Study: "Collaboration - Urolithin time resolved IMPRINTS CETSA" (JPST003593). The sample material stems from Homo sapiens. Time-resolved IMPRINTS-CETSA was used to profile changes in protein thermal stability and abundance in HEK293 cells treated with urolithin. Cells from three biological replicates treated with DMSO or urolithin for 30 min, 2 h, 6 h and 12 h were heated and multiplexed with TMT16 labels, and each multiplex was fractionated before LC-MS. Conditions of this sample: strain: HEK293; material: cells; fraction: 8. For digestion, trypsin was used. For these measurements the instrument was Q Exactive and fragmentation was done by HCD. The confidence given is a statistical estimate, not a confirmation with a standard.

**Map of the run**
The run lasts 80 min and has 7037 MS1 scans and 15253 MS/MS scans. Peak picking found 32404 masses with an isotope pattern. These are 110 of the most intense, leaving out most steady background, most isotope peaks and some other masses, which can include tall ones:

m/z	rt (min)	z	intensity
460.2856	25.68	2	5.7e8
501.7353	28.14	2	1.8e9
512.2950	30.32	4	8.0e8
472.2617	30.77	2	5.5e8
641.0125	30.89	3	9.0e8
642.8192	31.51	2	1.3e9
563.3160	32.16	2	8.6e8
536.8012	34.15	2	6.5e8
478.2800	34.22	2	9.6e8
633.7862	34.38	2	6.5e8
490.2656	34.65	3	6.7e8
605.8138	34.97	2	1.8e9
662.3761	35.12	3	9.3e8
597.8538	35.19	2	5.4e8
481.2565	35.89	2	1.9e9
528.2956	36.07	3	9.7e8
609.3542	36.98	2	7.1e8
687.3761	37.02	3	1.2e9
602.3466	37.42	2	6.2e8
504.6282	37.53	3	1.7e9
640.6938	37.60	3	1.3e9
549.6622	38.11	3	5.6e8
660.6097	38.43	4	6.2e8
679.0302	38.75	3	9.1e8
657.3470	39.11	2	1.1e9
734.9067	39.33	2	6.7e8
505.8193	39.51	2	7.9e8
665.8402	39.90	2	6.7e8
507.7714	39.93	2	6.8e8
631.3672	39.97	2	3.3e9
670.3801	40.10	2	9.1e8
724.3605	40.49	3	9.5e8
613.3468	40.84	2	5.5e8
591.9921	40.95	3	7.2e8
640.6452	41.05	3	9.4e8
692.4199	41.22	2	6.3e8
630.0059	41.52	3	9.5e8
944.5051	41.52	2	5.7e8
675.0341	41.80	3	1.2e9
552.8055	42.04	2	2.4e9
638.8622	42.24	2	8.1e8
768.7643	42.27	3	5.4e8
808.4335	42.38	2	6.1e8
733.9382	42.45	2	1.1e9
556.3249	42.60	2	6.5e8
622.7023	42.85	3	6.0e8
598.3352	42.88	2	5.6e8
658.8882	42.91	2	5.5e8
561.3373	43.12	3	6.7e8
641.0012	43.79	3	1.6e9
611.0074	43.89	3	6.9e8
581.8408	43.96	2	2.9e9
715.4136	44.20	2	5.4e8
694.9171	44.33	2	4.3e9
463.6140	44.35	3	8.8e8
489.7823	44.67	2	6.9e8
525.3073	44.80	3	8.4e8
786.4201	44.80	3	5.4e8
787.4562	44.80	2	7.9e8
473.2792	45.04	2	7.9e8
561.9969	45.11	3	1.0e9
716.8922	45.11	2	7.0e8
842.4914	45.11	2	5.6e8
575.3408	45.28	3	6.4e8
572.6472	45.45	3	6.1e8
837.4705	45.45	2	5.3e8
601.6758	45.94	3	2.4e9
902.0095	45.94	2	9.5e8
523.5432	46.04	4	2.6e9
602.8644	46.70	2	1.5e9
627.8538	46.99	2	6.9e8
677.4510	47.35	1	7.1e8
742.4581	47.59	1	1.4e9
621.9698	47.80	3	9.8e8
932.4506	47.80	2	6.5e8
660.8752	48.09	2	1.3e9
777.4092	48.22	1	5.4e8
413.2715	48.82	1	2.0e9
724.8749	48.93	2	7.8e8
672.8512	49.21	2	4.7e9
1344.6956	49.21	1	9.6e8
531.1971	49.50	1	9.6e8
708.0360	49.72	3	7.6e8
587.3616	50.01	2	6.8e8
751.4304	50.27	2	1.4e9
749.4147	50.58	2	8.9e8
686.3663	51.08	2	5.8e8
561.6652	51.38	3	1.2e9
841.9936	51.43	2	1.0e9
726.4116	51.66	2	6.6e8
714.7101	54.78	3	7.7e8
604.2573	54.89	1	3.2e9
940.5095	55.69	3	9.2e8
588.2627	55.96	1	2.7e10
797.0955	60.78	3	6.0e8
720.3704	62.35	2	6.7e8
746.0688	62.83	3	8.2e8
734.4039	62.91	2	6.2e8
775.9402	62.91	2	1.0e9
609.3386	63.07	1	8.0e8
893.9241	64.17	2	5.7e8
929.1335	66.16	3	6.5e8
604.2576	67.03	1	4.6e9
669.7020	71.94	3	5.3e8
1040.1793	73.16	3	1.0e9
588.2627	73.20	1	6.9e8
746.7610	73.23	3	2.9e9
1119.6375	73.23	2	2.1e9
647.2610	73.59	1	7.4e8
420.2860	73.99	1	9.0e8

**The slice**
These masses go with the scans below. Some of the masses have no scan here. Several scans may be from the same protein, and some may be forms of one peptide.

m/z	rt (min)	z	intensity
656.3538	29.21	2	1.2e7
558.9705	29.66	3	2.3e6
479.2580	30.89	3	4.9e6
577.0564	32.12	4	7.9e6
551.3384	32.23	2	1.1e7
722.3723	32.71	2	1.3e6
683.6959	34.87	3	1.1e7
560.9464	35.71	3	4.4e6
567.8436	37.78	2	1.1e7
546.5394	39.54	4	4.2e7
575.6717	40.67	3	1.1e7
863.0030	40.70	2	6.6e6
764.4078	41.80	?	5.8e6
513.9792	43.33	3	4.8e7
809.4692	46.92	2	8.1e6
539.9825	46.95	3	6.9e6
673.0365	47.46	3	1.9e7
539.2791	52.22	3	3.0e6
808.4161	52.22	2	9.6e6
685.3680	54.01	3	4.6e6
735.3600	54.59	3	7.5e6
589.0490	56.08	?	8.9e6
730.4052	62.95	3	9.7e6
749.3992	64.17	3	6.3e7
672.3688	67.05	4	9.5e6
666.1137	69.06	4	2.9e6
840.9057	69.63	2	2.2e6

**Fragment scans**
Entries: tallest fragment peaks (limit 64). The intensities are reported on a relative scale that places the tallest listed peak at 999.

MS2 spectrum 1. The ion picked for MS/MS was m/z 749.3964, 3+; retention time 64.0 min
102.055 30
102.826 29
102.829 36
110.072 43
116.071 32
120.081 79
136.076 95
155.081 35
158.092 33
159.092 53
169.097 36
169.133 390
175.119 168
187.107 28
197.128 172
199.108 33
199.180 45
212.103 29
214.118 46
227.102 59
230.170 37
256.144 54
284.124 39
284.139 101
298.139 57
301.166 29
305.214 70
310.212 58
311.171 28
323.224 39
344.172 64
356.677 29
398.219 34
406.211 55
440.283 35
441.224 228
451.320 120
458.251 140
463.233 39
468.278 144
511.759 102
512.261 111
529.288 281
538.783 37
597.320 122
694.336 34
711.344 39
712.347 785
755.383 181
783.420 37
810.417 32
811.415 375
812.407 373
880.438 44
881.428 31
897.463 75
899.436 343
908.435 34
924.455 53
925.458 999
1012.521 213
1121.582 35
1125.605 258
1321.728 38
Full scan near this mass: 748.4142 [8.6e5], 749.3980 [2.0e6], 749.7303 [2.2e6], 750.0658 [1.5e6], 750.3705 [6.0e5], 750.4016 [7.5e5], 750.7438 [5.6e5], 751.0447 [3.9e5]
Sequences that fit: {"[TMTpro]-YEDVNPVLLSGPEAPWR": "near certain"}
Source protein: Multiple inositol polyphosphate phosphatase 1 (MINPP1, Q9UNW1)
Marked peaks: E immonium (102.055); Y immonium (136.076); int(GP) (155.081); y1-NH3 (158.092); W immonium (159.092); int(AP) (169.097); int(PV-CO) (169.133); y1 (175.119); int(PV) (197.128); int(PE-CO) (199.108); int(NP) (212.103); int(VN) (214.118); int(PE) (227.102); int(PW-CO) (256.144); int(GPE) (284.124); int(PW) (284.139); int(PEA) (298.139); cleaved tag (305.214); int(PVL) (310.212); int(VNP) (311.171); y2-NH3 (344.172); a1 (440.283); y3-NH3 (441.224); y3 (458.251); b1 (468.278); y4-NH3 (512.261); y4 (529.288); b2 (597.320); b3-H2O (694.336); b3 (712.347); y6 (755.383); a4 (783.420); b4 (811.415); y7 (812.407); y8-H2O (881.428); a5 (897.463); y8 (899.436); b5-NH3 (908.435); b5 (925.458); y9 (1012.521); b7 (1121.582); y10 (1125.605); y12 (1321.728)

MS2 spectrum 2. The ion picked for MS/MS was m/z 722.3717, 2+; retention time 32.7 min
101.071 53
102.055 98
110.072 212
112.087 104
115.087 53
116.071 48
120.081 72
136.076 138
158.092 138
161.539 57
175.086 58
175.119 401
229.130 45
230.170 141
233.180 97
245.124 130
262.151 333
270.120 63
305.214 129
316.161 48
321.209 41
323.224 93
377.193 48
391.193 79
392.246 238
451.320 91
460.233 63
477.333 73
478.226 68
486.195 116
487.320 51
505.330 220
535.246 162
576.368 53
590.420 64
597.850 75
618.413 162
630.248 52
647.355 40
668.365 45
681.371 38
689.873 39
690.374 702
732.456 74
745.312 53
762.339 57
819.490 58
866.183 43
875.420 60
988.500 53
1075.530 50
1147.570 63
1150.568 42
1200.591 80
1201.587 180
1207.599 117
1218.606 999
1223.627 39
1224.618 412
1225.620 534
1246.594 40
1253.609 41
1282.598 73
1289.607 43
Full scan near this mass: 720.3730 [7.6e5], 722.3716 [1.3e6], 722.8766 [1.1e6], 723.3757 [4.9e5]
Sequences that fit: {"[TMTpro]-SIINSM[Oxidation]SESR": "near certain"}
Source protein: Intraflagellar transport protein 22 homolog (IFT22, Q9H7X7)
Marked peaks: E immonium (102.055); R-NH3 immonium (112.087); y1-NH3 (158.092); y1 (175.119); y2-NH3 (245.124); y2 (262.151); cleaved tag (305.214); y3 (391.193); b1 (392.246); a2 (477.333); y4 (478.226); b2-H2O (487.320); b2 (505.330); a3 (590.420); b3 (618.413); parent-CH4SO++ (690.374); b4 (732.456); y7-CH4SO (762.339); b5 (819.490); y8-CH4SO (875.420); y9-CH4SO (988.500)

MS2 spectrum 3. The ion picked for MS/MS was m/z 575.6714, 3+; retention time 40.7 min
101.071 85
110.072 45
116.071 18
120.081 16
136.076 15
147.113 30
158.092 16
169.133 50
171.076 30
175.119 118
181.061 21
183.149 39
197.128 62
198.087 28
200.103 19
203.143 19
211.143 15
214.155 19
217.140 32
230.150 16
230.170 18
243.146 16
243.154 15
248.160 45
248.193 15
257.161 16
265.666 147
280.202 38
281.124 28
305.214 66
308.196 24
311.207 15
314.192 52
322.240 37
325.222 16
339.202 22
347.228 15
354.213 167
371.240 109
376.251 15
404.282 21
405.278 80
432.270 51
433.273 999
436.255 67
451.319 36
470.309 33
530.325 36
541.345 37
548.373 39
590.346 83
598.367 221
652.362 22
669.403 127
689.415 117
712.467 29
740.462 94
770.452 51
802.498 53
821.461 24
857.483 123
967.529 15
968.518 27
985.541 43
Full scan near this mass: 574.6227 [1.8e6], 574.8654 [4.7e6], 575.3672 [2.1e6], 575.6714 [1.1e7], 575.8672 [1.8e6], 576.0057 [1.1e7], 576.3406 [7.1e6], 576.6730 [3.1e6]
Sequences that fit: {"[TMTpro]-QPPIQSTAGAVPVR": "near certain"}
Source protein: Microfibrillar-associated protein 1 (MFAP1, P55081)
Marked peaks: Q immonium (101.071); y1-NH3 (158.092); int(VP-CO) (169.133); y1 (175.119); int(PI-CO) (183.149); int(VP) (197.128); int(AGA) (200.103); int(PI) (211.143); y2-NH3 (257.161); cleaved tag (305.214); int(PPI) (308.196); int(PIQ) (339.202); y3-NH3 (354.213); y3 (371.240); a1 (405.278); b1 (433.273); int(PPIQ) (436.255); y4 (470.309); b2 (530.325); y5 (541.345); y6 (598.367); y7 (669.403); a4 (712.467); b4 (740.462); y8 (770.452); y9 (857.483); y10-H2O (967.529); y10-NH3 (968.518); y10 (985.541)

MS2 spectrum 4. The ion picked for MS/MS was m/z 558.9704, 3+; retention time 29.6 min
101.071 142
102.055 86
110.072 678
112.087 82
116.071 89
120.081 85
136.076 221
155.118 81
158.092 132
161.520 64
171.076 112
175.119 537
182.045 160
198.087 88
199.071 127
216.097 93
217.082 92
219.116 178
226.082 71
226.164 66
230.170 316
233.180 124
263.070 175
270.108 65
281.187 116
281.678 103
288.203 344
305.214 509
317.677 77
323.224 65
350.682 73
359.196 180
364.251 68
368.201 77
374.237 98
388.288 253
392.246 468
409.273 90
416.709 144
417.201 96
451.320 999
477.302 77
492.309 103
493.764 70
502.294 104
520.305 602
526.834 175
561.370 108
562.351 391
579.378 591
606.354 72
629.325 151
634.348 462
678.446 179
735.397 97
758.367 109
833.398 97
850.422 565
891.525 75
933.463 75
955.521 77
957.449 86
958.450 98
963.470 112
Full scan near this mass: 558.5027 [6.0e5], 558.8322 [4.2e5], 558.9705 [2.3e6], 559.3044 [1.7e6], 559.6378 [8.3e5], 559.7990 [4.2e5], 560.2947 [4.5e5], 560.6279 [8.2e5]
Sequences that fit: {"[TMTpro]-SQNTDM[Oxidation]VQK[TMTpro]": "near certain"}
Source protein: Clathrin interactor 1 (CLINT1, Q14677)
Marked peaks: Q immonium (101.071); int(NT-H2O) (198.087); int(TD-H2O) (199.071); int(NT) (216.097); int(TD) (217.082); y1++ (226.164); int(DM[Oxidation]) (263.070); y2-NH3++ (281.678); cleaved tag (305.214); a1 (364.251); b1 (392.246); y1 (451.320); a2 (492.309); b2-H2O (502.294); b2 (520.305); y2-H2O (561.370); y2-NH3 (562.351); y2 (579.378); a3 (606.354); b3 (634.348); y3 (678.446); b4 (735.397); b5-NH3 (833.398); b5 (850.422); b6-CH4SO (933.463)

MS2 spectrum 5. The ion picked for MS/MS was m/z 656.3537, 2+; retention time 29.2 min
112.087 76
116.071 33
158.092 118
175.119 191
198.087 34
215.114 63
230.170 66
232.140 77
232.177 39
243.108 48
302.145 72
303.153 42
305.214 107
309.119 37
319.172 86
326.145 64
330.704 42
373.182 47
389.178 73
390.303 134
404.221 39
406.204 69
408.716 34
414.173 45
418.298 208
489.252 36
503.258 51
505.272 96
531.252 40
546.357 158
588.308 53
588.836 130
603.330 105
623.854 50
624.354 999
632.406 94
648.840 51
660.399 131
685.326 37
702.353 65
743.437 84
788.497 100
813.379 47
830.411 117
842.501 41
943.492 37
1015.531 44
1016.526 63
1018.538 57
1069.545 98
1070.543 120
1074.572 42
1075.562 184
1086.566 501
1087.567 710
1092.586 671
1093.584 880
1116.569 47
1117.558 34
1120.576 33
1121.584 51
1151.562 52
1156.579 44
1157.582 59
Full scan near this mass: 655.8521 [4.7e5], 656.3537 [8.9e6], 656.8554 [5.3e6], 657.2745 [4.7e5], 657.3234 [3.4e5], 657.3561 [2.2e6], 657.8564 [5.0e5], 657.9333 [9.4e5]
Sequences that fit: {"[TMTpro]-IQNM[Oxidation]VSSGR": "near certain"}
Source protein: Monofunctional C1-tetrahydrofolate synthase, mitochondrial (MTHFD1L, Q6UB35)
Marked peaks: R-NH3 immonium (112.087); y1-NH3 (158.092); y1 (175.119); y2-NH3 (215.114); y2 (232.140); y3-NH3 (302.145); cleaved tag (305.214); y3 (319.172); y4-NH3 (389.178); a1 (390.303); y4 (406.204); b1 (418.298); y5 (505.272); b2 (546.357); y6-CH4SO (588.308); parent-CH4SO++ (624.354); a3 (632.406); b3 (660.399); y7-CH4SO (702.353); b4-CH4SO (743.437); y8-CH4SO (830.411); b5-CH4SO (842.501)

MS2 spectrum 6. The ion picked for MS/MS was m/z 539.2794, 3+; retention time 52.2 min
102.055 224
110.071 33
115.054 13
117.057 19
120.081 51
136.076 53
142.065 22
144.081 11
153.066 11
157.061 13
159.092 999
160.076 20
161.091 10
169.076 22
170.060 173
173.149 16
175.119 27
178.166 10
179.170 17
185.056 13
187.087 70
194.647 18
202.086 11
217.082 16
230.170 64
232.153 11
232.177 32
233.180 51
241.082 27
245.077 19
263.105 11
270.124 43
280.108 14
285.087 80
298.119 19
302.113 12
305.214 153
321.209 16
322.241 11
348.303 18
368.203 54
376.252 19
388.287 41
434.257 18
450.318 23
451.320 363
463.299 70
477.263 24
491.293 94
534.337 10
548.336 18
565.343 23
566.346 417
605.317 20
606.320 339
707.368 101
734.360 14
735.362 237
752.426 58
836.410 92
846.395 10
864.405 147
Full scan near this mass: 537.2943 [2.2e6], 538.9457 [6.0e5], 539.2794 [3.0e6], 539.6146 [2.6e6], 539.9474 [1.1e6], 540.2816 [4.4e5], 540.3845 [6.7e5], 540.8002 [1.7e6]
Sequences that fit: {"[TMTpro]-WDEEWDK[TMTpro]": "near certain"}
Source protein: Clathrin interactor 1 (CLINT1, Q14677)
Marked peaks: E immonium (102.055); W immonium (159.092); int(DE-CO) (217.082); int(DE) (245.077); int(WD) (302.113); cleaved tag (305.214); y3-NH3++ (368.203); y1 (451.320); a1 (463.299); b1 (491.293); y2-H2O (548.336); y2 (566.346); b2 (606.320); a3 (707.368); b3 (735.362); y3 (752.426); a4 (836.410); b4-H2O (846.395); b4 (864.405)

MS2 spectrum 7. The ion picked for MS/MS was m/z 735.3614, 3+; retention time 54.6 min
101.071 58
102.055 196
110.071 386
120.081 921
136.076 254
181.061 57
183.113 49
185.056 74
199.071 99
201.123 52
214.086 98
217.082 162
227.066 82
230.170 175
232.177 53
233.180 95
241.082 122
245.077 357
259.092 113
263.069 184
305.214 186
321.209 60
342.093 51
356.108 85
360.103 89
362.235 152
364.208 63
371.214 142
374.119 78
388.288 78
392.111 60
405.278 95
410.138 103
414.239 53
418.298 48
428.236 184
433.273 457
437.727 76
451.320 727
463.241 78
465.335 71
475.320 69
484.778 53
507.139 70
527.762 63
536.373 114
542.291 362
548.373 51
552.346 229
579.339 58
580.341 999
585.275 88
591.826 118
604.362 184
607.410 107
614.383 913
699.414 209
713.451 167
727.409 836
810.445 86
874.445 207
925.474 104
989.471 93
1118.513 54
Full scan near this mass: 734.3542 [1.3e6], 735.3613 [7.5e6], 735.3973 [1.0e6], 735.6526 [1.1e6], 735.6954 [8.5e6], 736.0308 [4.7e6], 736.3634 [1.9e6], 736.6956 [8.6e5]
Sequences that fit: {"[TMTpro]-GAFFM[Oxidation]DEDEEVYK[TMTpro]": "near certain"}
Source protein: Microfibrillar-associated protein 1 (MFAP1, P55081)
Marked peaks: E immonium (102.055); F immonium (120.081); Y immonium (136.076); int(DE-CO) (217.082); int(DE-H2O) (227.066); int(EE-H2O) (241.082); int(DE) (245.077); int(EE) (259.092); int(M[Oxidation]D) (263.069); cleaved tag (305.214); int(DED-H2O) (342.093); int(EDE-H2O) (356.108); int(DED) (360.103); b1 (362.235); int(EDE) (374.119); int(M[Oxidation]DE) (392.111); a2 (405.278); int(FM[Oxidation]D) (410.138); b2 (433.273); y1 (451.320); int(M[Oxidation]DED) (507.139); a3 (552.346); b3 (580.341); y2 (614.383); a4 (699.414); y3 (713.451); b4 (727.409); b5-CH4SO (810.445); b5 (874.445); b6-CH4SO (925.474); b6 (989.471); b7 (1118.513)

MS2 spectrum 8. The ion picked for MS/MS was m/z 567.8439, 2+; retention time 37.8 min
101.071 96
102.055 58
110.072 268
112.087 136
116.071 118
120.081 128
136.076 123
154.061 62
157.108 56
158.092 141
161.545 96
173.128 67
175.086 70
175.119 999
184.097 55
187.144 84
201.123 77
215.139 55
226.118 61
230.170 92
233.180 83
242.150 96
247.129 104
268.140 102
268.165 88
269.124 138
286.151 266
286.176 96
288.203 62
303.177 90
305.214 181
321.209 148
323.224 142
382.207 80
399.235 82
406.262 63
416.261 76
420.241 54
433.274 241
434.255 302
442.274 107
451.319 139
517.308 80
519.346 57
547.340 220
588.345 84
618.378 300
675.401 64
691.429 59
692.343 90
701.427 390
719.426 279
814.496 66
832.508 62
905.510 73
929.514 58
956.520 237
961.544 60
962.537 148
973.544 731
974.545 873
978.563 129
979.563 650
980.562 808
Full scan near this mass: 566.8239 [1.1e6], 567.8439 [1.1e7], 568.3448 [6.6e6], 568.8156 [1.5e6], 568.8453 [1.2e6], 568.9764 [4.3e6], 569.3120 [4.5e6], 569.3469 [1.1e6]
Sequences that fit: {"[TMTpro]-ELATLQR": "near certain"}
Source protein: Ras GTPase-activating-like protein IQGAP1 (IQGAP1, P46940)
Marked peaks: Q immonium (101.071); E immonium (102.055); R-NH3 immonium (112.087); y1-H2O (157.108); y1-NH3 (158.092); y1 (175.119); int(LAT-H2O) (268.165); y2-NH3 (286.151); int(LAT) (286.176); y2 (303.177); cleaved tag (305.214); y3-NH3 (399.235); a1 (406.262); y3 (416.261); b1 (434.255); y4 (517.308); a2 (519.346); b2 (547.340); y5 (588.345); b3 (618.378); a4 (691.429); y6 (701.427); b4 (719.426); b5-H2O (814.496); b5 (832.508)

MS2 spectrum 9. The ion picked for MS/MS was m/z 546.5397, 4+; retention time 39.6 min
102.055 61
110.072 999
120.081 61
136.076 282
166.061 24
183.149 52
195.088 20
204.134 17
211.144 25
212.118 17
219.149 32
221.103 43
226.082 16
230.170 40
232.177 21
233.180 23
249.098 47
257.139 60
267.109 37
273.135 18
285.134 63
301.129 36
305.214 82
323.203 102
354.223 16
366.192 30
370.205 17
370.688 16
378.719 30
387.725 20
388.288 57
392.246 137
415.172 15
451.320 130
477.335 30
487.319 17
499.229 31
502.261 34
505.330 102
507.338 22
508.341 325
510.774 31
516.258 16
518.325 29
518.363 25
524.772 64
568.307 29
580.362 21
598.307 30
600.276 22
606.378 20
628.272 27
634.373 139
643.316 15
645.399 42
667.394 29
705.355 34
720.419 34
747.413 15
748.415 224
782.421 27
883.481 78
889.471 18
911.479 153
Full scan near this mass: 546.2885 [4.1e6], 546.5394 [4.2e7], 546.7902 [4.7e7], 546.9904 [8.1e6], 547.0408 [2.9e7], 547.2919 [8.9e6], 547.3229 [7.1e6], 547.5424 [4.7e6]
Sequences that fit: {"[TMTpro]-SLENYHFVDEHGK[TMTpro]": "near certain"}
Source protein: Clathrin interactor 1 (CLINT1, Q14677)
Marked peaks: E immonium (102.055); H immonium (110.072); F immonium (120.081); Y immonium (136.076); int(HG) (195.088); int(EH-H2O) (249.098); int(HF-CO) (257.139); int(EH) (267.109); int(YH-CO) (273.135); int(HF) (285.134); int(YH) (301.129); cleaved tag (305.214); y3++ (323.203); y4-H2O++ (378.719); y4++ (387.725); b1 (392.246); int(NYH) (415.172); y1 (451.320); a2 (477.335); b2-H2O (487.319); int(HFVD) (499.229); b2 (505.330); y2 (508.341); b6-NH3++ (516.258); b6++ (524.772); y7++ (568.307); b7++ (598.307); a3 (606.378); b3 (634.373); y3 (645.399); b9++ (705.355); a4 (720.419); b4 (748.415); a5 (883.481); y5 (889.471); b5 (911.479)

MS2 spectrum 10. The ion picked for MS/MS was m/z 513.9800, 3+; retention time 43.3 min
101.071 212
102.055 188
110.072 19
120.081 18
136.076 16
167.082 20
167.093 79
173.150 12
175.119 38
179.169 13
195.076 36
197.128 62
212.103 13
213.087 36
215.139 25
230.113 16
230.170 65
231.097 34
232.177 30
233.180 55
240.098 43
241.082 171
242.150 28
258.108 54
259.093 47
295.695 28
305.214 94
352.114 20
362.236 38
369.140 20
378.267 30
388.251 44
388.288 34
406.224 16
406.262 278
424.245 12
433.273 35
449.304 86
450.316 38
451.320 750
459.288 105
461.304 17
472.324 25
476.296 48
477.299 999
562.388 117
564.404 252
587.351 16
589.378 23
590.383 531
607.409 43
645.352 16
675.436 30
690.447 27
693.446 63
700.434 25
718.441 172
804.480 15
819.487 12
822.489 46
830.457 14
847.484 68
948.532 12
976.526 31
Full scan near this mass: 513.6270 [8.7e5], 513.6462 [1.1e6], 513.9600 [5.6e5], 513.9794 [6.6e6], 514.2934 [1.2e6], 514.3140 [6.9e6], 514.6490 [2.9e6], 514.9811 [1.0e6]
Sequences that fit: {"[TMTpro]-TALQEEIK[TMTpro]": "near certain"}
Source protein: Ras GTPase-activating-like protein IQGAP1 (IQGAP1, P46940) (or a close relative)
Marked peaks: Q immonium (101.071); E immonium (102.055); int(QE-CO) (230.113); int(EE-CO) (231.097); int(QE-H2O) (240.098); int(EE-H2O) (241.082); int(LQ) (242.150); int(QE) (258.108); int(EE) (259.093); cleaved tag (305.214); a1 (378.267); b1 (406.262); a2 (449.304); y1 (451.320); b2-H2O (459.288); b2 (477.299); a3 (562.388); y2 (564.404); b3 (590.383); y3-H2O (675.436); a4 (690.447); y3 (693.446); b4-H2O (700.434); b4 (718.441); y4-H2O (804.480); a5 (819.487); y4 (822.489); b5-NH3 (830.457); b5 (847.484); a6 (948.532); b6 (976.526)

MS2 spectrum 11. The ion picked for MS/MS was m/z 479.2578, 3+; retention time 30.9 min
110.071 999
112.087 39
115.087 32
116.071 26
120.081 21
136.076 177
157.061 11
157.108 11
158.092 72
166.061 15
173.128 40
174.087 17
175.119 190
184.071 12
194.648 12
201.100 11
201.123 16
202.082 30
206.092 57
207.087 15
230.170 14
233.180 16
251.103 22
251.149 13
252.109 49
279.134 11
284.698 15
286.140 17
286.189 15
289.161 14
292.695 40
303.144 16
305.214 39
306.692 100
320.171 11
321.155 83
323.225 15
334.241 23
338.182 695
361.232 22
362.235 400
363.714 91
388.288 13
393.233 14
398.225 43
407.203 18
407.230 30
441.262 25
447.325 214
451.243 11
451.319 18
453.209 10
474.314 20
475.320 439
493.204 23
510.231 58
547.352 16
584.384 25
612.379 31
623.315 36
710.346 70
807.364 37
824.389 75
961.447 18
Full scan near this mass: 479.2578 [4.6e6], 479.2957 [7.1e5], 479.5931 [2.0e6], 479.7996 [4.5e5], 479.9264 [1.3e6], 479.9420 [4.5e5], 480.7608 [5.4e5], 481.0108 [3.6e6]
Sequences that fit: {"[TMTpro]-GIHNSIGDYR": "near certain"}
Source protein: Desmoplakin (DSP, P15924)
Marked peaks: H immonium (110.071); R-NH3 immonium (112.087); Y immonium (136.076); y1-H2O (157.108); y1-NH3 (158.092); int(SI-CO) (173.128); int(NS-CO) (174.087); y1 (175.119); int(NS-H2O) (184.071); int(SI) (201.123); int(NS) (202.082); int(IH) (251.149); int(HN) (252.109); int(IGD) (286.140); cleaved tag (305.214); b3++ (306.692); y2-H2O (320.171); y2-NH3 (321.155); a1 (334.241); y2 (338.182); b1 (362.235); b4++ (363.714); b5-H2O++ (398.225); b5++ (407.230); a2 (447.325); y3 (453.209); b2 (475.320); y4-NH3 (493.204); y4 (510.231); a3 (584.384); b3 (612.379); y5 (623.315); y6 (710.346); y7-NH3 (807.364); y7 (824.389); y8 (961.447)

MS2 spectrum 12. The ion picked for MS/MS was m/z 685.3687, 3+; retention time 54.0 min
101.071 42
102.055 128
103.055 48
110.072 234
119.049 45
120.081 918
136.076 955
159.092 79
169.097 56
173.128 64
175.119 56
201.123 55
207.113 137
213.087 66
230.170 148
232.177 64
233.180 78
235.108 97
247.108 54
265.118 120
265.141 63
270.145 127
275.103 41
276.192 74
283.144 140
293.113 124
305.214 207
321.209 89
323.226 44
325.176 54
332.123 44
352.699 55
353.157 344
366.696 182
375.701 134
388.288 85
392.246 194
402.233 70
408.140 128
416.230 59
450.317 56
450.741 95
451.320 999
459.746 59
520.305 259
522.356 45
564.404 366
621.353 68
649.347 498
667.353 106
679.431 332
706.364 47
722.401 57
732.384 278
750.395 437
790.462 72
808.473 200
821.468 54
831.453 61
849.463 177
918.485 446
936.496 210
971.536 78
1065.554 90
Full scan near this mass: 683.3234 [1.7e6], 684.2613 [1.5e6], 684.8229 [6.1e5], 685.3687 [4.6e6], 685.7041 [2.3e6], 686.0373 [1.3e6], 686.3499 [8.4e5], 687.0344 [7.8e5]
Sequences that fit: {"[TMTpro]-SQETVSFYEDLK[TMTpro]": "near certain"}
Source protein: Multiple inositol polyphosphate phosphatase 1 (MINPP1, Q9UNW1)
Marked peaks: Q immonium (101.071); E immonium (102.055); F immonium (120.081); Y immonium (136.076); int(TV-CO) (173.128); int(TV) (201.123); int(SF-CO) (207.113); int(SF) (235.108); int(YE-CO) (265.118); int(YE-H2O) (275.103); int(YE) (293.113); cleaved tag (305.214); b1 (392.246); int(YED) (408.140); y1 (451.320); b2 (520.305); y2 (564.404); a3 (621.353); b3 (649.347); y3 (679.431); a4 (722.401); b4-H2O (732.384); b4 (750.395); y4-H2O (790.462); y4 (808.473); a5 (821.468); b5-H2O (831.453); b5 (849.463); b6-H2O (918.485); b6 (936.496); y5 (971.536); b7-H2O (1065.554)

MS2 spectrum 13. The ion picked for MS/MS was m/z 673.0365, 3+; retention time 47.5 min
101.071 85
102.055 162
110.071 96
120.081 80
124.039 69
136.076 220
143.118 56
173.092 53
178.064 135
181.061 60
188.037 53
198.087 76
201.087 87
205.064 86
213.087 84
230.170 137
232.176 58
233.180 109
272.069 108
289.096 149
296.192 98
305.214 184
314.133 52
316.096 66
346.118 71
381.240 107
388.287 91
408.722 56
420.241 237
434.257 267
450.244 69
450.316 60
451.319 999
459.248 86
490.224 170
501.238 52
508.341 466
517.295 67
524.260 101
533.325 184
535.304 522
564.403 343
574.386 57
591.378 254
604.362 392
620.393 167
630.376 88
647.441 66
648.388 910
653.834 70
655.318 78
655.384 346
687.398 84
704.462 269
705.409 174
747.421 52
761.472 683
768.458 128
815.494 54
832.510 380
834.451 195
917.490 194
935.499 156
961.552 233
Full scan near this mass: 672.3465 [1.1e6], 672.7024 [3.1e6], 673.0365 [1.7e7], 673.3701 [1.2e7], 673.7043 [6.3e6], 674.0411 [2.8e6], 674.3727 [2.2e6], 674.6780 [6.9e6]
Sequences that fit: {"[TMTpro]-ETILAEC[Carbamidomethyl]QGM[Oxidation]IK[TMTpro]": "near certain"}
Source protein: Cullin-5 (CUL5, Q93034)
Marked peaks: Q immonium (101.071); E immonium (102.055); int(AE-CO) (173.092); int(AE) (201.087); int(GM[Oxidation]) (205.064); int(C[Carbamidomethyl]Q) (289.096); cleaved tag (305.214); int(C[Carbamidomethyl]QG) (346.118); b1 (434.257); y1 (451.319); b2-H2O (517.295); b2 (535.304); y2 (564.403); a3 (620.393); b3-H2O (630.376); y3-CH4SO (647.441); b3 (648.388); y4-CH4SO (704.462); b4 (761.472); y4 (768.458); b5 (832.510); b6 (961.552)

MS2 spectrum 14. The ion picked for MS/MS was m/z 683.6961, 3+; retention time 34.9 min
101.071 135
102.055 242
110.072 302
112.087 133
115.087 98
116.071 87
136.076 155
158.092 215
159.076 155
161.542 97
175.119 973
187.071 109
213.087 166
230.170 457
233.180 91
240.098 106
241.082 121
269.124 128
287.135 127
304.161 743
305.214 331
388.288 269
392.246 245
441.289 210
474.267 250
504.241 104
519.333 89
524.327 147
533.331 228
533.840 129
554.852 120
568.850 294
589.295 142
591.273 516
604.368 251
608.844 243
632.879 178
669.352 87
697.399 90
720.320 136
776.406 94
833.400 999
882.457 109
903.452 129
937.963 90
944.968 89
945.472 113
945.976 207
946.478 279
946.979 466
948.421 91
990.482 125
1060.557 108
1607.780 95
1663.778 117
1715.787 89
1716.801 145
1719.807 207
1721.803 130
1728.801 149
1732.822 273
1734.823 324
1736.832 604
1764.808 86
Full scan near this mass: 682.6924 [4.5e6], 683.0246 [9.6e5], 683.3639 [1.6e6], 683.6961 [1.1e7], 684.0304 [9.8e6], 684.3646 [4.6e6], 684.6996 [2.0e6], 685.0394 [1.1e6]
Sequences that fit: {"[TMTpro]-SYNK[TMTpro]DLESAEER": "near certain"}
Source protein: 26S proteasome non-ATPase regulatory subunit 3 (PSMD3, O43242)
Marked peaks: E immonium (102.055); R-NH3 immonium (112.087); Y immonium (136.076); y1-NH3 (158.092); y1 (175.119); y2-NH3 (287.135); y2 (304.161); cleaved tag (305.214); b1 (392.246); y4 (504.241); y5 (591.273); b5++ (608.844); b3 (669.352); y6 (720.320); y7 (833.400); y8 (948.421)

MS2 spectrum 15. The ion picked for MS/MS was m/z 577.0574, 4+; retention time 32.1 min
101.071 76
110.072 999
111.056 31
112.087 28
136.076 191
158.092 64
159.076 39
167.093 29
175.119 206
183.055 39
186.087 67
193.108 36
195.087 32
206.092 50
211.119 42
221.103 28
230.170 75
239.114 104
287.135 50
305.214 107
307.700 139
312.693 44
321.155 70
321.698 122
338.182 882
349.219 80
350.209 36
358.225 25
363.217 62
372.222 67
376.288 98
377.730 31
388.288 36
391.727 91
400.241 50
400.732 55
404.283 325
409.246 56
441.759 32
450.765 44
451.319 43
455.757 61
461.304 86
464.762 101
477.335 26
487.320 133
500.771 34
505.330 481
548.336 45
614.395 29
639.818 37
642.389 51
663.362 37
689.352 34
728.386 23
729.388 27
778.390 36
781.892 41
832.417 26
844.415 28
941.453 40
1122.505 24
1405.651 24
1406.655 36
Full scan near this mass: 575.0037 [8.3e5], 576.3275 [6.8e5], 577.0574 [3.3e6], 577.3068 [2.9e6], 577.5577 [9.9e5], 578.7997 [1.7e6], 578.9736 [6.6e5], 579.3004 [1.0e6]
Sequences that fit: {"[TMTpro]-VTHTGQVYDDK[TMTpro]DYR": "near certain"}
Source protein: NADH dehydrogenase [ubiquinone] iron-sulfur protein 6, mitochondrial (NDUFS6, O75380)
Marked peaks: Q immonium (101.071); H immonium (110.072); R-NH3 immonium (112.087); Y immonium (136.076); y1-NH3 (158.092); int(TG) (159.076); y1 (175.119); int(GQ) (186.087); int(TH-CO) (211.119); int(TH-H2O) (221.103); int(TH) (239.114); int(TGQ) (287.135); cleaved tag (305.214); b3-H2O++ (312.693); y2-NH3 (321.155); b3++ (321.698); y2 (338.182); b4-H2O++ (363.217); b4++ (372.222); a1 (376.288); b5-H2O++ (391.727); b5++ (400.732); b1 (404.283); b6-H2O++ (455.757); b6++ (464.762); a2 (477.335); b2-H2O (487.320); y5++ (500.771); b2 (505.330); int(DK[TMTpro]) (548.336); a3 (614.395); y7++ (639.818); b3 (642.389); int(DDK[TMTpro]) (663.362); y8++ (689.352); int(DDK[TMTpro]D) (778.390); y10++ (781.892); y11++ (832.417)

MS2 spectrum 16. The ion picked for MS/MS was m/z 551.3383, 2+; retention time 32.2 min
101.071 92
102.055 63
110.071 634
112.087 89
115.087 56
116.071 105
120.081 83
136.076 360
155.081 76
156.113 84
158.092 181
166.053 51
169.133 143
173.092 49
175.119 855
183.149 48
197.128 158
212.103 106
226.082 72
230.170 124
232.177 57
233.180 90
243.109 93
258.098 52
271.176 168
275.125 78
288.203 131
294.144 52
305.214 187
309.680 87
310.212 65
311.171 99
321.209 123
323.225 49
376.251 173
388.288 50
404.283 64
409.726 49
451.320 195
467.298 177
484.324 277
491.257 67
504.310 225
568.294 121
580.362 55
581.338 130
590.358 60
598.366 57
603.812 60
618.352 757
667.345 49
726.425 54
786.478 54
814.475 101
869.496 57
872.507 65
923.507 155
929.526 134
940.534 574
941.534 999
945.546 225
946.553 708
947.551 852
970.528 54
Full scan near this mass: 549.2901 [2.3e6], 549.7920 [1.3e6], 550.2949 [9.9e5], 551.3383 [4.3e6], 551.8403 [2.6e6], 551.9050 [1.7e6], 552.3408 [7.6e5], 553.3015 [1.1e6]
Sequences that fit: {"[TMTpro]-AQNPVLR": "near certain"}
Source protein: UL16-binding protein 2 (ULBP2, Q9BZM5) (or a close relative)
Marked peaks: Q immonium (101.071); R-NH3 immonium (112.087); y1-NH3 (158.092); y1 (175.119); y2-NH3 (271.176); y2 (288.203); cleaved tag (305.214); int(PVL) (310.212); int(NPV) (311.171); b1 (376.251); y4-NH3 (467.298); y4 (484.324); b2 (504.310); y5-NH3 (581.338); a3 (590.358); y5 (598.366); b3 (618.352); y6 (726.425); a5 (786.478); b5 (814.475)

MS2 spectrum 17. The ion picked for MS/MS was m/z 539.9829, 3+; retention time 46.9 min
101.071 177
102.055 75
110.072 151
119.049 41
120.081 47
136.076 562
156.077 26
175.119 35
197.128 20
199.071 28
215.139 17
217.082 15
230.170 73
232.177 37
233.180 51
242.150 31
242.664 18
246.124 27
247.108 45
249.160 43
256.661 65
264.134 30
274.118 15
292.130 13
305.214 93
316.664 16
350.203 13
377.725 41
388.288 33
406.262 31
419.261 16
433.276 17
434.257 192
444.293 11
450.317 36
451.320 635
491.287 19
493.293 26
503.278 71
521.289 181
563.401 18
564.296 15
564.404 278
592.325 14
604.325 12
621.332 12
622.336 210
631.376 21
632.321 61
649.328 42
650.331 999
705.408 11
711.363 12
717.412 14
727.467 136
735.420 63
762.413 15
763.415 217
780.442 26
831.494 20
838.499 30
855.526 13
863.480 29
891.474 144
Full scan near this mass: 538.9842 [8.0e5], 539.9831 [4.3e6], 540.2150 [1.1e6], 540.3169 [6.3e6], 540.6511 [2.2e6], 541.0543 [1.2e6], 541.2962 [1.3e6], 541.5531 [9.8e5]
Sequences that fit: {"[TMTpro]-ESEIQYLK[TMTpro]": "near certain"}
Source protein: Myosin phosphatase Rho-interacting protein (MPRIP, Q6WCQ1)
Marked peaks: Q immonium (101.071); E immonium (102.055); Y immonium (136.076); int(SE-H2O) (199.071); int(SE) (217.082); int(IQ) (242.150); int(QY-CO) (264.134); int(QY) (292.130); cleaved tag (305.214); a1 (406.262); b1 (434.257); y1 (451.320); a2 (493.293); b2-H2O (503.278); b2 (521.289); y2 (564.404); a3 (622.336); b3-H2O (632.321); b3 (650.331); y3 (727.467); a4 (735.420); b4 (763.415); y4-NH3 (838.499); y4 (855.526); a5 (863.480); b5 (891.474)

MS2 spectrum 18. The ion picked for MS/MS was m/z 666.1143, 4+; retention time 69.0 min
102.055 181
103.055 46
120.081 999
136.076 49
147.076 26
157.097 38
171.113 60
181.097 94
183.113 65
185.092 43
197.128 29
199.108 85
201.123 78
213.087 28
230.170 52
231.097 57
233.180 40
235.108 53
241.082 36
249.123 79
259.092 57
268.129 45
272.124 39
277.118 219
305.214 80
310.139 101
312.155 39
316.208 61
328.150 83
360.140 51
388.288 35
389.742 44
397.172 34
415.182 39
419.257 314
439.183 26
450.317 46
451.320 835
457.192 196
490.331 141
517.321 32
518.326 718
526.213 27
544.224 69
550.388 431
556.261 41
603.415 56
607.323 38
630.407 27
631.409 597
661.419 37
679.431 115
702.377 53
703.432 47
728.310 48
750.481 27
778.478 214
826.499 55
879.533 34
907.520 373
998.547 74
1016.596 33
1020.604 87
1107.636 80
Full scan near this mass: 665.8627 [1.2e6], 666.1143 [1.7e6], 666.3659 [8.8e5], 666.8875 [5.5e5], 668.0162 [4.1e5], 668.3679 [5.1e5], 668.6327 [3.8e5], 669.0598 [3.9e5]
Sequences that fit: {"[TMTpro]-NVIFEISPTEEVGDFEVK[TMTpro] isolated at M+1": "near certain"}
Source protein: Ras GTPase-activating-like protein IQGAP1 (IQGAP1, P46940)
Marked peaks: E immonium (102.055); F immonium (120.081); int(VG) (157.097); int(PT-CO) (171.113); int(PT-H2O) (181.097); int(IS-H2O) (183.113); int(SP) (185.092); int(PT) (199.108); int(IS) (201.123); int(TE-H2O) (213.087); int(TE) (231.097); int(EE-H2O) (241.082); int(FE-CO) (249.123); int(EE) (259.092); int(VGD) (272.124); int(FE) (277.118); cleaved tag (305.214); int(PTE-H2O) (310.139); int(PTE) (328.150); int(TEE) (360.140); int(SPTE) (415.182); b1 (419.257); y1 (451.320); int(PTEE) (457.192); a2 (490.331); b2 (518.326); y2 (550.388); int(PTEEV) (556.261); a3 (603.415); b3 (631.409); y3-H2O (661.419); y3 (679.431); a4 (750.481); b4 (778.478); y4 (826.499); b5 (907.520); y6 (998.547); b6 (1020.604); b7 (1107.636)

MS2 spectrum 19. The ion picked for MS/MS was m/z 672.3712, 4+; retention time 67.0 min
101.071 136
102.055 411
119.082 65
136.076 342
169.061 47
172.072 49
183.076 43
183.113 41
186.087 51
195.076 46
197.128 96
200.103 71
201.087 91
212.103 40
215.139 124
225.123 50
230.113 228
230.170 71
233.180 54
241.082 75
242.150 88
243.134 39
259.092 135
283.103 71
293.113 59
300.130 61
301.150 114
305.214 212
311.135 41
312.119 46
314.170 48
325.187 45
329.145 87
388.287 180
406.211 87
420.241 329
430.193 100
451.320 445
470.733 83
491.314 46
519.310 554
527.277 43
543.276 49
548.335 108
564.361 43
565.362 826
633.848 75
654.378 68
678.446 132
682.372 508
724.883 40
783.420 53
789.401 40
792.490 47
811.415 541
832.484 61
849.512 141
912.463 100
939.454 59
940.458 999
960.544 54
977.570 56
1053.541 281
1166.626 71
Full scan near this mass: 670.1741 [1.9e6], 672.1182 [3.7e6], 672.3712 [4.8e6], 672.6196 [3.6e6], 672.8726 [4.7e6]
Sequences that fit: {"[TMTpro]-DVYEELLTQAEIQGNINK[TMTpro] isolated at M+1": "near certain"}
Source protein: Ras GTPase-activating-like protein IQGAP1 (IQGAP1, P46940)
Marked peaks: Q immonium (101.071); E immonium (102.055); Y immonium (136.076); int(GN) (172.072); int(AE-H2O) (183.076); int(QG) (186.087); int(LT-H2O) (197.128); int(QA) (200.103); int(AE) (201.087); int(TQ-H2O) (212.103); int(LT) (215.139); int(EL-H2O) (225.123); int(TQ) (230.113); int(EE-H2O) (241.082); int(IQ) (242.150); int(EL) (243.134); int(EE) (259.092); int(YE) (293.113); int(QGN) (300.130); int(TQA) (301.150); cleaved tag (305.214); int(QAE-H2O) (311.135); int(AEI) (314.170); int(QAE) (329.145); b1 (420.241); int(TQAE) (430.193); y1 (451.320); a2 (491.314); b2 (519.310); y2-NH3 (548.335); y2 (565.362); a3 (654.378); y3 (678.446); b3 (682.372); a4 (783.420); y4 (792.490); b4 (811.415); y5-NH3 (832.484); y5 (849.512); a5 (912.463); b5 (940.458); y6-NH3 (960.544); y6 (977.570); b6 (1053.541); b7 (1166.626)

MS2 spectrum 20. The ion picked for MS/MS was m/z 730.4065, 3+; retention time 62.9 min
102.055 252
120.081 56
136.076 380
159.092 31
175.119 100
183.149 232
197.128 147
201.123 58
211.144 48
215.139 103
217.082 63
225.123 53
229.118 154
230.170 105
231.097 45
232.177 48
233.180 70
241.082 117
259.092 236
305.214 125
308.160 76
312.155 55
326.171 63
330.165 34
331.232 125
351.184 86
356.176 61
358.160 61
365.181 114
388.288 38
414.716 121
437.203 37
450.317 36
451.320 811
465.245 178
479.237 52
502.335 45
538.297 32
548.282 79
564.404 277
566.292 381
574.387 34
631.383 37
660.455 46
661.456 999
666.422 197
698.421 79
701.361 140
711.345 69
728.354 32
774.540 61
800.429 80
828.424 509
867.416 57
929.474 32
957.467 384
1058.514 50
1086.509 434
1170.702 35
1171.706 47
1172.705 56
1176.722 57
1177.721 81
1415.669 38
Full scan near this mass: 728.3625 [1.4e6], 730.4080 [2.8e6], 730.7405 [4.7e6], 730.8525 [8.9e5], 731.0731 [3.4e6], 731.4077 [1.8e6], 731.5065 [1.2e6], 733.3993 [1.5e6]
Sequences that fit: {"[TMTpro]-C[Carbamidomethyl]TYVEEITDLPIK[TMTpro]": "near certain"}
Source protein: 26S proteasome non-ATPase regulatory subunit 12 (PSMD12, O00232)
Marked peaks: E immonium (102.055); Y immonium (136.076); int(LP-CO) (183.149); int(IT-H2O) (197.128); int(VE-CO) (201.123); int(LP) (211.144); int(IT) (215.139); int(TD) (217.082); int(VE) (229.118); int(EE-CO) (231.097); int(EE-H2O) (241.082); int(EE) (259.092); cleaved tag (305.214); int(ITD-H2O) (312.155); int(DLP) (326.171); int(ITD) (330.165); y3++ (331.232); int(VEE) (358.160); y1 (451.320); b1 (465.245); a2 (538.297); b2-H2O (548.282); y2 (564.404); b2 (566.292); y3 (661.456); a3 (701.361); b3-H2O (711.345); y4 (774.540); a4 (800.429); b4 (828.424); a5 (929.474); b5 (957.467); a6 (1058.514); b6 (1086.509); b9 (1415.669)

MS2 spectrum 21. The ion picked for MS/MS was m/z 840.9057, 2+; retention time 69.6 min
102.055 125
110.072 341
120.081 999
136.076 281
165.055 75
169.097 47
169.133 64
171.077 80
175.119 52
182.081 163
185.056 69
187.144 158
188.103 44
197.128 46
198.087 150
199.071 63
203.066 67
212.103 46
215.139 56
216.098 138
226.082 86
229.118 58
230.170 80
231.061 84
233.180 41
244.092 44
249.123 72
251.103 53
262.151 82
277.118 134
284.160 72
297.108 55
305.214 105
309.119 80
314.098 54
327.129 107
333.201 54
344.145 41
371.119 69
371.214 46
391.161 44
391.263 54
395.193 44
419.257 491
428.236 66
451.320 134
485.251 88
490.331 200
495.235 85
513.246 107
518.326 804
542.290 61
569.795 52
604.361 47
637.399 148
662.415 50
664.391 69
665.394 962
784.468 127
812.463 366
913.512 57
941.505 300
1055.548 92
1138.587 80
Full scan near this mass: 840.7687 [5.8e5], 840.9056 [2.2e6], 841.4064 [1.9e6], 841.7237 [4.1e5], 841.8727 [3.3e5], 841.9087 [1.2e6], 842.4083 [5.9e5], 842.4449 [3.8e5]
Sequences that fit: {"[TMTpro]-NVFFENTIDDY": "near certain"}
Source protein: Protein SCAI (SCAI, Q8N9R8)
Marked peaks: E immonium (102.055); F immonium (120.081); Y immonium (136.076); y1 (182.081); int(TI-CO) (187.144); int(NT-CO) (188.103); int(TI-H2O) (197.128); int(NT-H2O) (198.087); int(DD-CO) (203.066); int(TI) (215.139); int(NT) (216.098); int(EN-H2O) (226.082); int(ID) (229.118); int(DD) (231.061); int(EN) (244.092); int(FE-CO) (249.123); int(FE) (277.118); y2 (297.108); cleaved tag (305.214); int(IDD) (344.145); int(FEN) (391.161); a1 (391.263); b1 (419.257); a2 (490.331); b2 (518.326); a3 (637.399); b3 (665.394); a4 (784.468); b4 (812.463); a5 (913.512); b5 (941.505); b6 (1055.548); b7-H2O (1138.587)

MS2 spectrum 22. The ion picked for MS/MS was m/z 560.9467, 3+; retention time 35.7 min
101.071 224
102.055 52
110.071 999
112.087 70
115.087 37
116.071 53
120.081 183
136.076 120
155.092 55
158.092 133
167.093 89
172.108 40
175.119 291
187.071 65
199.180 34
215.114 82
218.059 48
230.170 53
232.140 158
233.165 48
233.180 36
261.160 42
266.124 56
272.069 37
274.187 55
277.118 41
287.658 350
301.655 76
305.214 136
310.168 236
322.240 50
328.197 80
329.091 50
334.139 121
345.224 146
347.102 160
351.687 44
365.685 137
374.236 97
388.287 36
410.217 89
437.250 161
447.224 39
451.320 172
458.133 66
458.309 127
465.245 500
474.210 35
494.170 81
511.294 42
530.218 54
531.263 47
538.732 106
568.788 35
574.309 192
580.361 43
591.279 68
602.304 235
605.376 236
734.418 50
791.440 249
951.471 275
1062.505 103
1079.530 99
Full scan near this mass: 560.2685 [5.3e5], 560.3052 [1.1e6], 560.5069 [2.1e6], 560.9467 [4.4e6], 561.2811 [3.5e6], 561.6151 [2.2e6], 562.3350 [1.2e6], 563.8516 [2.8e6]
Sequences that fit: {"[TMTpro]-C[Carbamidomethyl]HQC[Carbamidomethyl]GEFIIGR": "near certain"}
Source protein: LIM and senescent cell antigen-like-containing domain protein 1 (LIMS1, P48059) (or a close relative)
Marked peaks: Q immonium (101.071); E immonium (102.055); H immonium (110.071); R-NH3 immonium (112.087); F immonium (120.081); y1-NH3 (158.092); y1 (175.119); int(GE) (187.071); y2-NH3 (215.114); int(C[Carbamidomethyl]G) (218.059); y2 (232.140); int(FI-CO) (233.165); int(FI) (261.160); int(HQ) (266.124); int(EF) (277.118); b2++ (301.655); cleaved tag (305.214); y3-NH3 (328.197); int(C[Carbamidomethyl]GE-H2O) (329.091); int(GEF) (334.139); y3 (345.224); int(C[Carbamidomethyl]GE) (347.102); b3++ (365.685); a1 (437.250); int(GEFI) (447.224); y4 (458.309); b1 (465.245); b5++ (474.210); int(C[Carbamidomethyl]GEF) (494.170); b6-NH3++ (530.218); y9-H2O++ (531.263); b6++ (538.732); a2 (574.309); b2 (602.304); y5 (605.376); y6 (734.418); y7 (791.440); y8 (951.471); y9-NH3 (1062.505); y9 (1079.530)

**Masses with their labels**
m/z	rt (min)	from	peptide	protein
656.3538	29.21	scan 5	[TMTpro]-IQNM[Oxidation]VSSGR	MTHFD1L
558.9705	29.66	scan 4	[TMTpro]-SQNTDM[Oxidation]VQK[TMTpro]	CLINT1
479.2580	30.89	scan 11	[TMTpro]-GIHNSIGDYR	DSP
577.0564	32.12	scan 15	[TMTpro]-VTHTGQVYDDK[TMTpro]DYR	NDUFS6
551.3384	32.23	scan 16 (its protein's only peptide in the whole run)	[TMTpro]-AQNPVLR	ULBP2 (or a close relative) (rests on one peptide)
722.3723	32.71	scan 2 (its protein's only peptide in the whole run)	[TMTpro]-SIINSM[Oxidation]SESR	IFT22 (rests on one peptide)
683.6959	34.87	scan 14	[TMTpro]-SYNK[TMTpro]DLESAEER	PSMD3
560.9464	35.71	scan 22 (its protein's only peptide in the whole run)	[TMTpro]-C[Carbamidomethyl]HQC[Carbamidomethyl]GEFIIGR	LIMS1 (or a close relative) (rests on one peptide)
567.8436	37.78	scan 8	[TMTpro]-ELATLQR	IQGAP1
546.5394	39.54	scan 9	[TMTpro]-SLENYHFVDEHGK[TMTpro]	CLINT1
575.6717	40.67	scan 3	[TMTpro]-QPPIQSTAGAVPVR	MFAP1
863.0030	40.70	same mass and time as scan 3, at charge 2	[TMTpro]-QPPIQSTAGAVPVR	MFAP1
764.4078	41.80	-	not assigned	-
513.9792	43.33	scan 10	[TMTpro]-TALQEEIK[TMTpro]	IQGAP1 (or a close relative)
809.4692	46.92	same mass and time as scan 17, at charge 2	[TMTpro]-ESEIQYLK[TMTpro]	MPRIP
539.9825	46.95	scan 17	[TMTpro]-ESEIQYLK[TMTpro]	MPRIP
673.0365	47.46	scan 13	[TMTpro]-ETILAEC[Carbamidomethyl]QGM[Oxidation]IK[TMTpro]	CUL5
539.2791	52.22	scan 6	[TMTpro]-WDEEWDK[TMTpro]	CLINT1
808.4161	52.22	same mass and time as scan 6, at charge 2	[TMTpro]-WDEEWDK[TMTpro]	CLINT1
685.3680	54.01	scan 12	[TMTpro]-SQETVSFYEDLK[TMTpro]	MINPP1
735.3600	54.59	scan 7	[TMTpro]-GAFFM[Oxidation]DEDEEVYK[TMTpro]	MFAP1
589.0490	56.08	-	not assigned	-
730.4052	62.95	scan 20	[TMTpro]-C[Carbamidomethyl]TYVEEITDLPIK[TMTpro]	PSMD12
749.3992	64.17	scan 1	[TMTpro]-YEDVNPVLLSGPEAPWR	MINPP1
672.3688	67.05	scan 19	[TMTpro]-DVYEELLTQAEIQGNINK[TMTpro] isolated at M+1	IQGAP1
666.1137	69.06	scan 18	[TMTpro]-NVIFEISPTEEVGDFEVK[TMTpro] isolated at M+1	IQGAP1
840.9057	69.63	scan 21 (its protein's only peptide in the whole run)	[TMTpro]-NVFFENTIDDY	SCAI (rests on one peptide)

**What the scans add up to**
- Scans 1 and 12: 2 peptides of Multiple inositol polyphosphate phosphatase 1 (MINPP1, Q9UNW1). These scans cover residues 53-69 and 448-459 of its 487 residues.
- Scans 3 and 7: 2 peptides of Microfibrillar-associated protein 1 (MFAP1, P55081). These scans cover residues 10-23 and 345-357 of its 439 residues.
- Scans 4, 6 and 9: 3 peptides of Clathrin interactor 1 (CLINT1, Q14677). These scans cover residues 110-122, 184-190 and 459-467 of its 625 residues.
- Scans 8, 10, 18 and 19: 4 peptides of Ras GTPase-activating-like protein IQGAP1 (IQGAP1, P46940). These scans cover residues 285-302, 432-438, 1028-1035 and 1587-1604 of its 1657 residues. 1 of the peptides could also come from a close relative.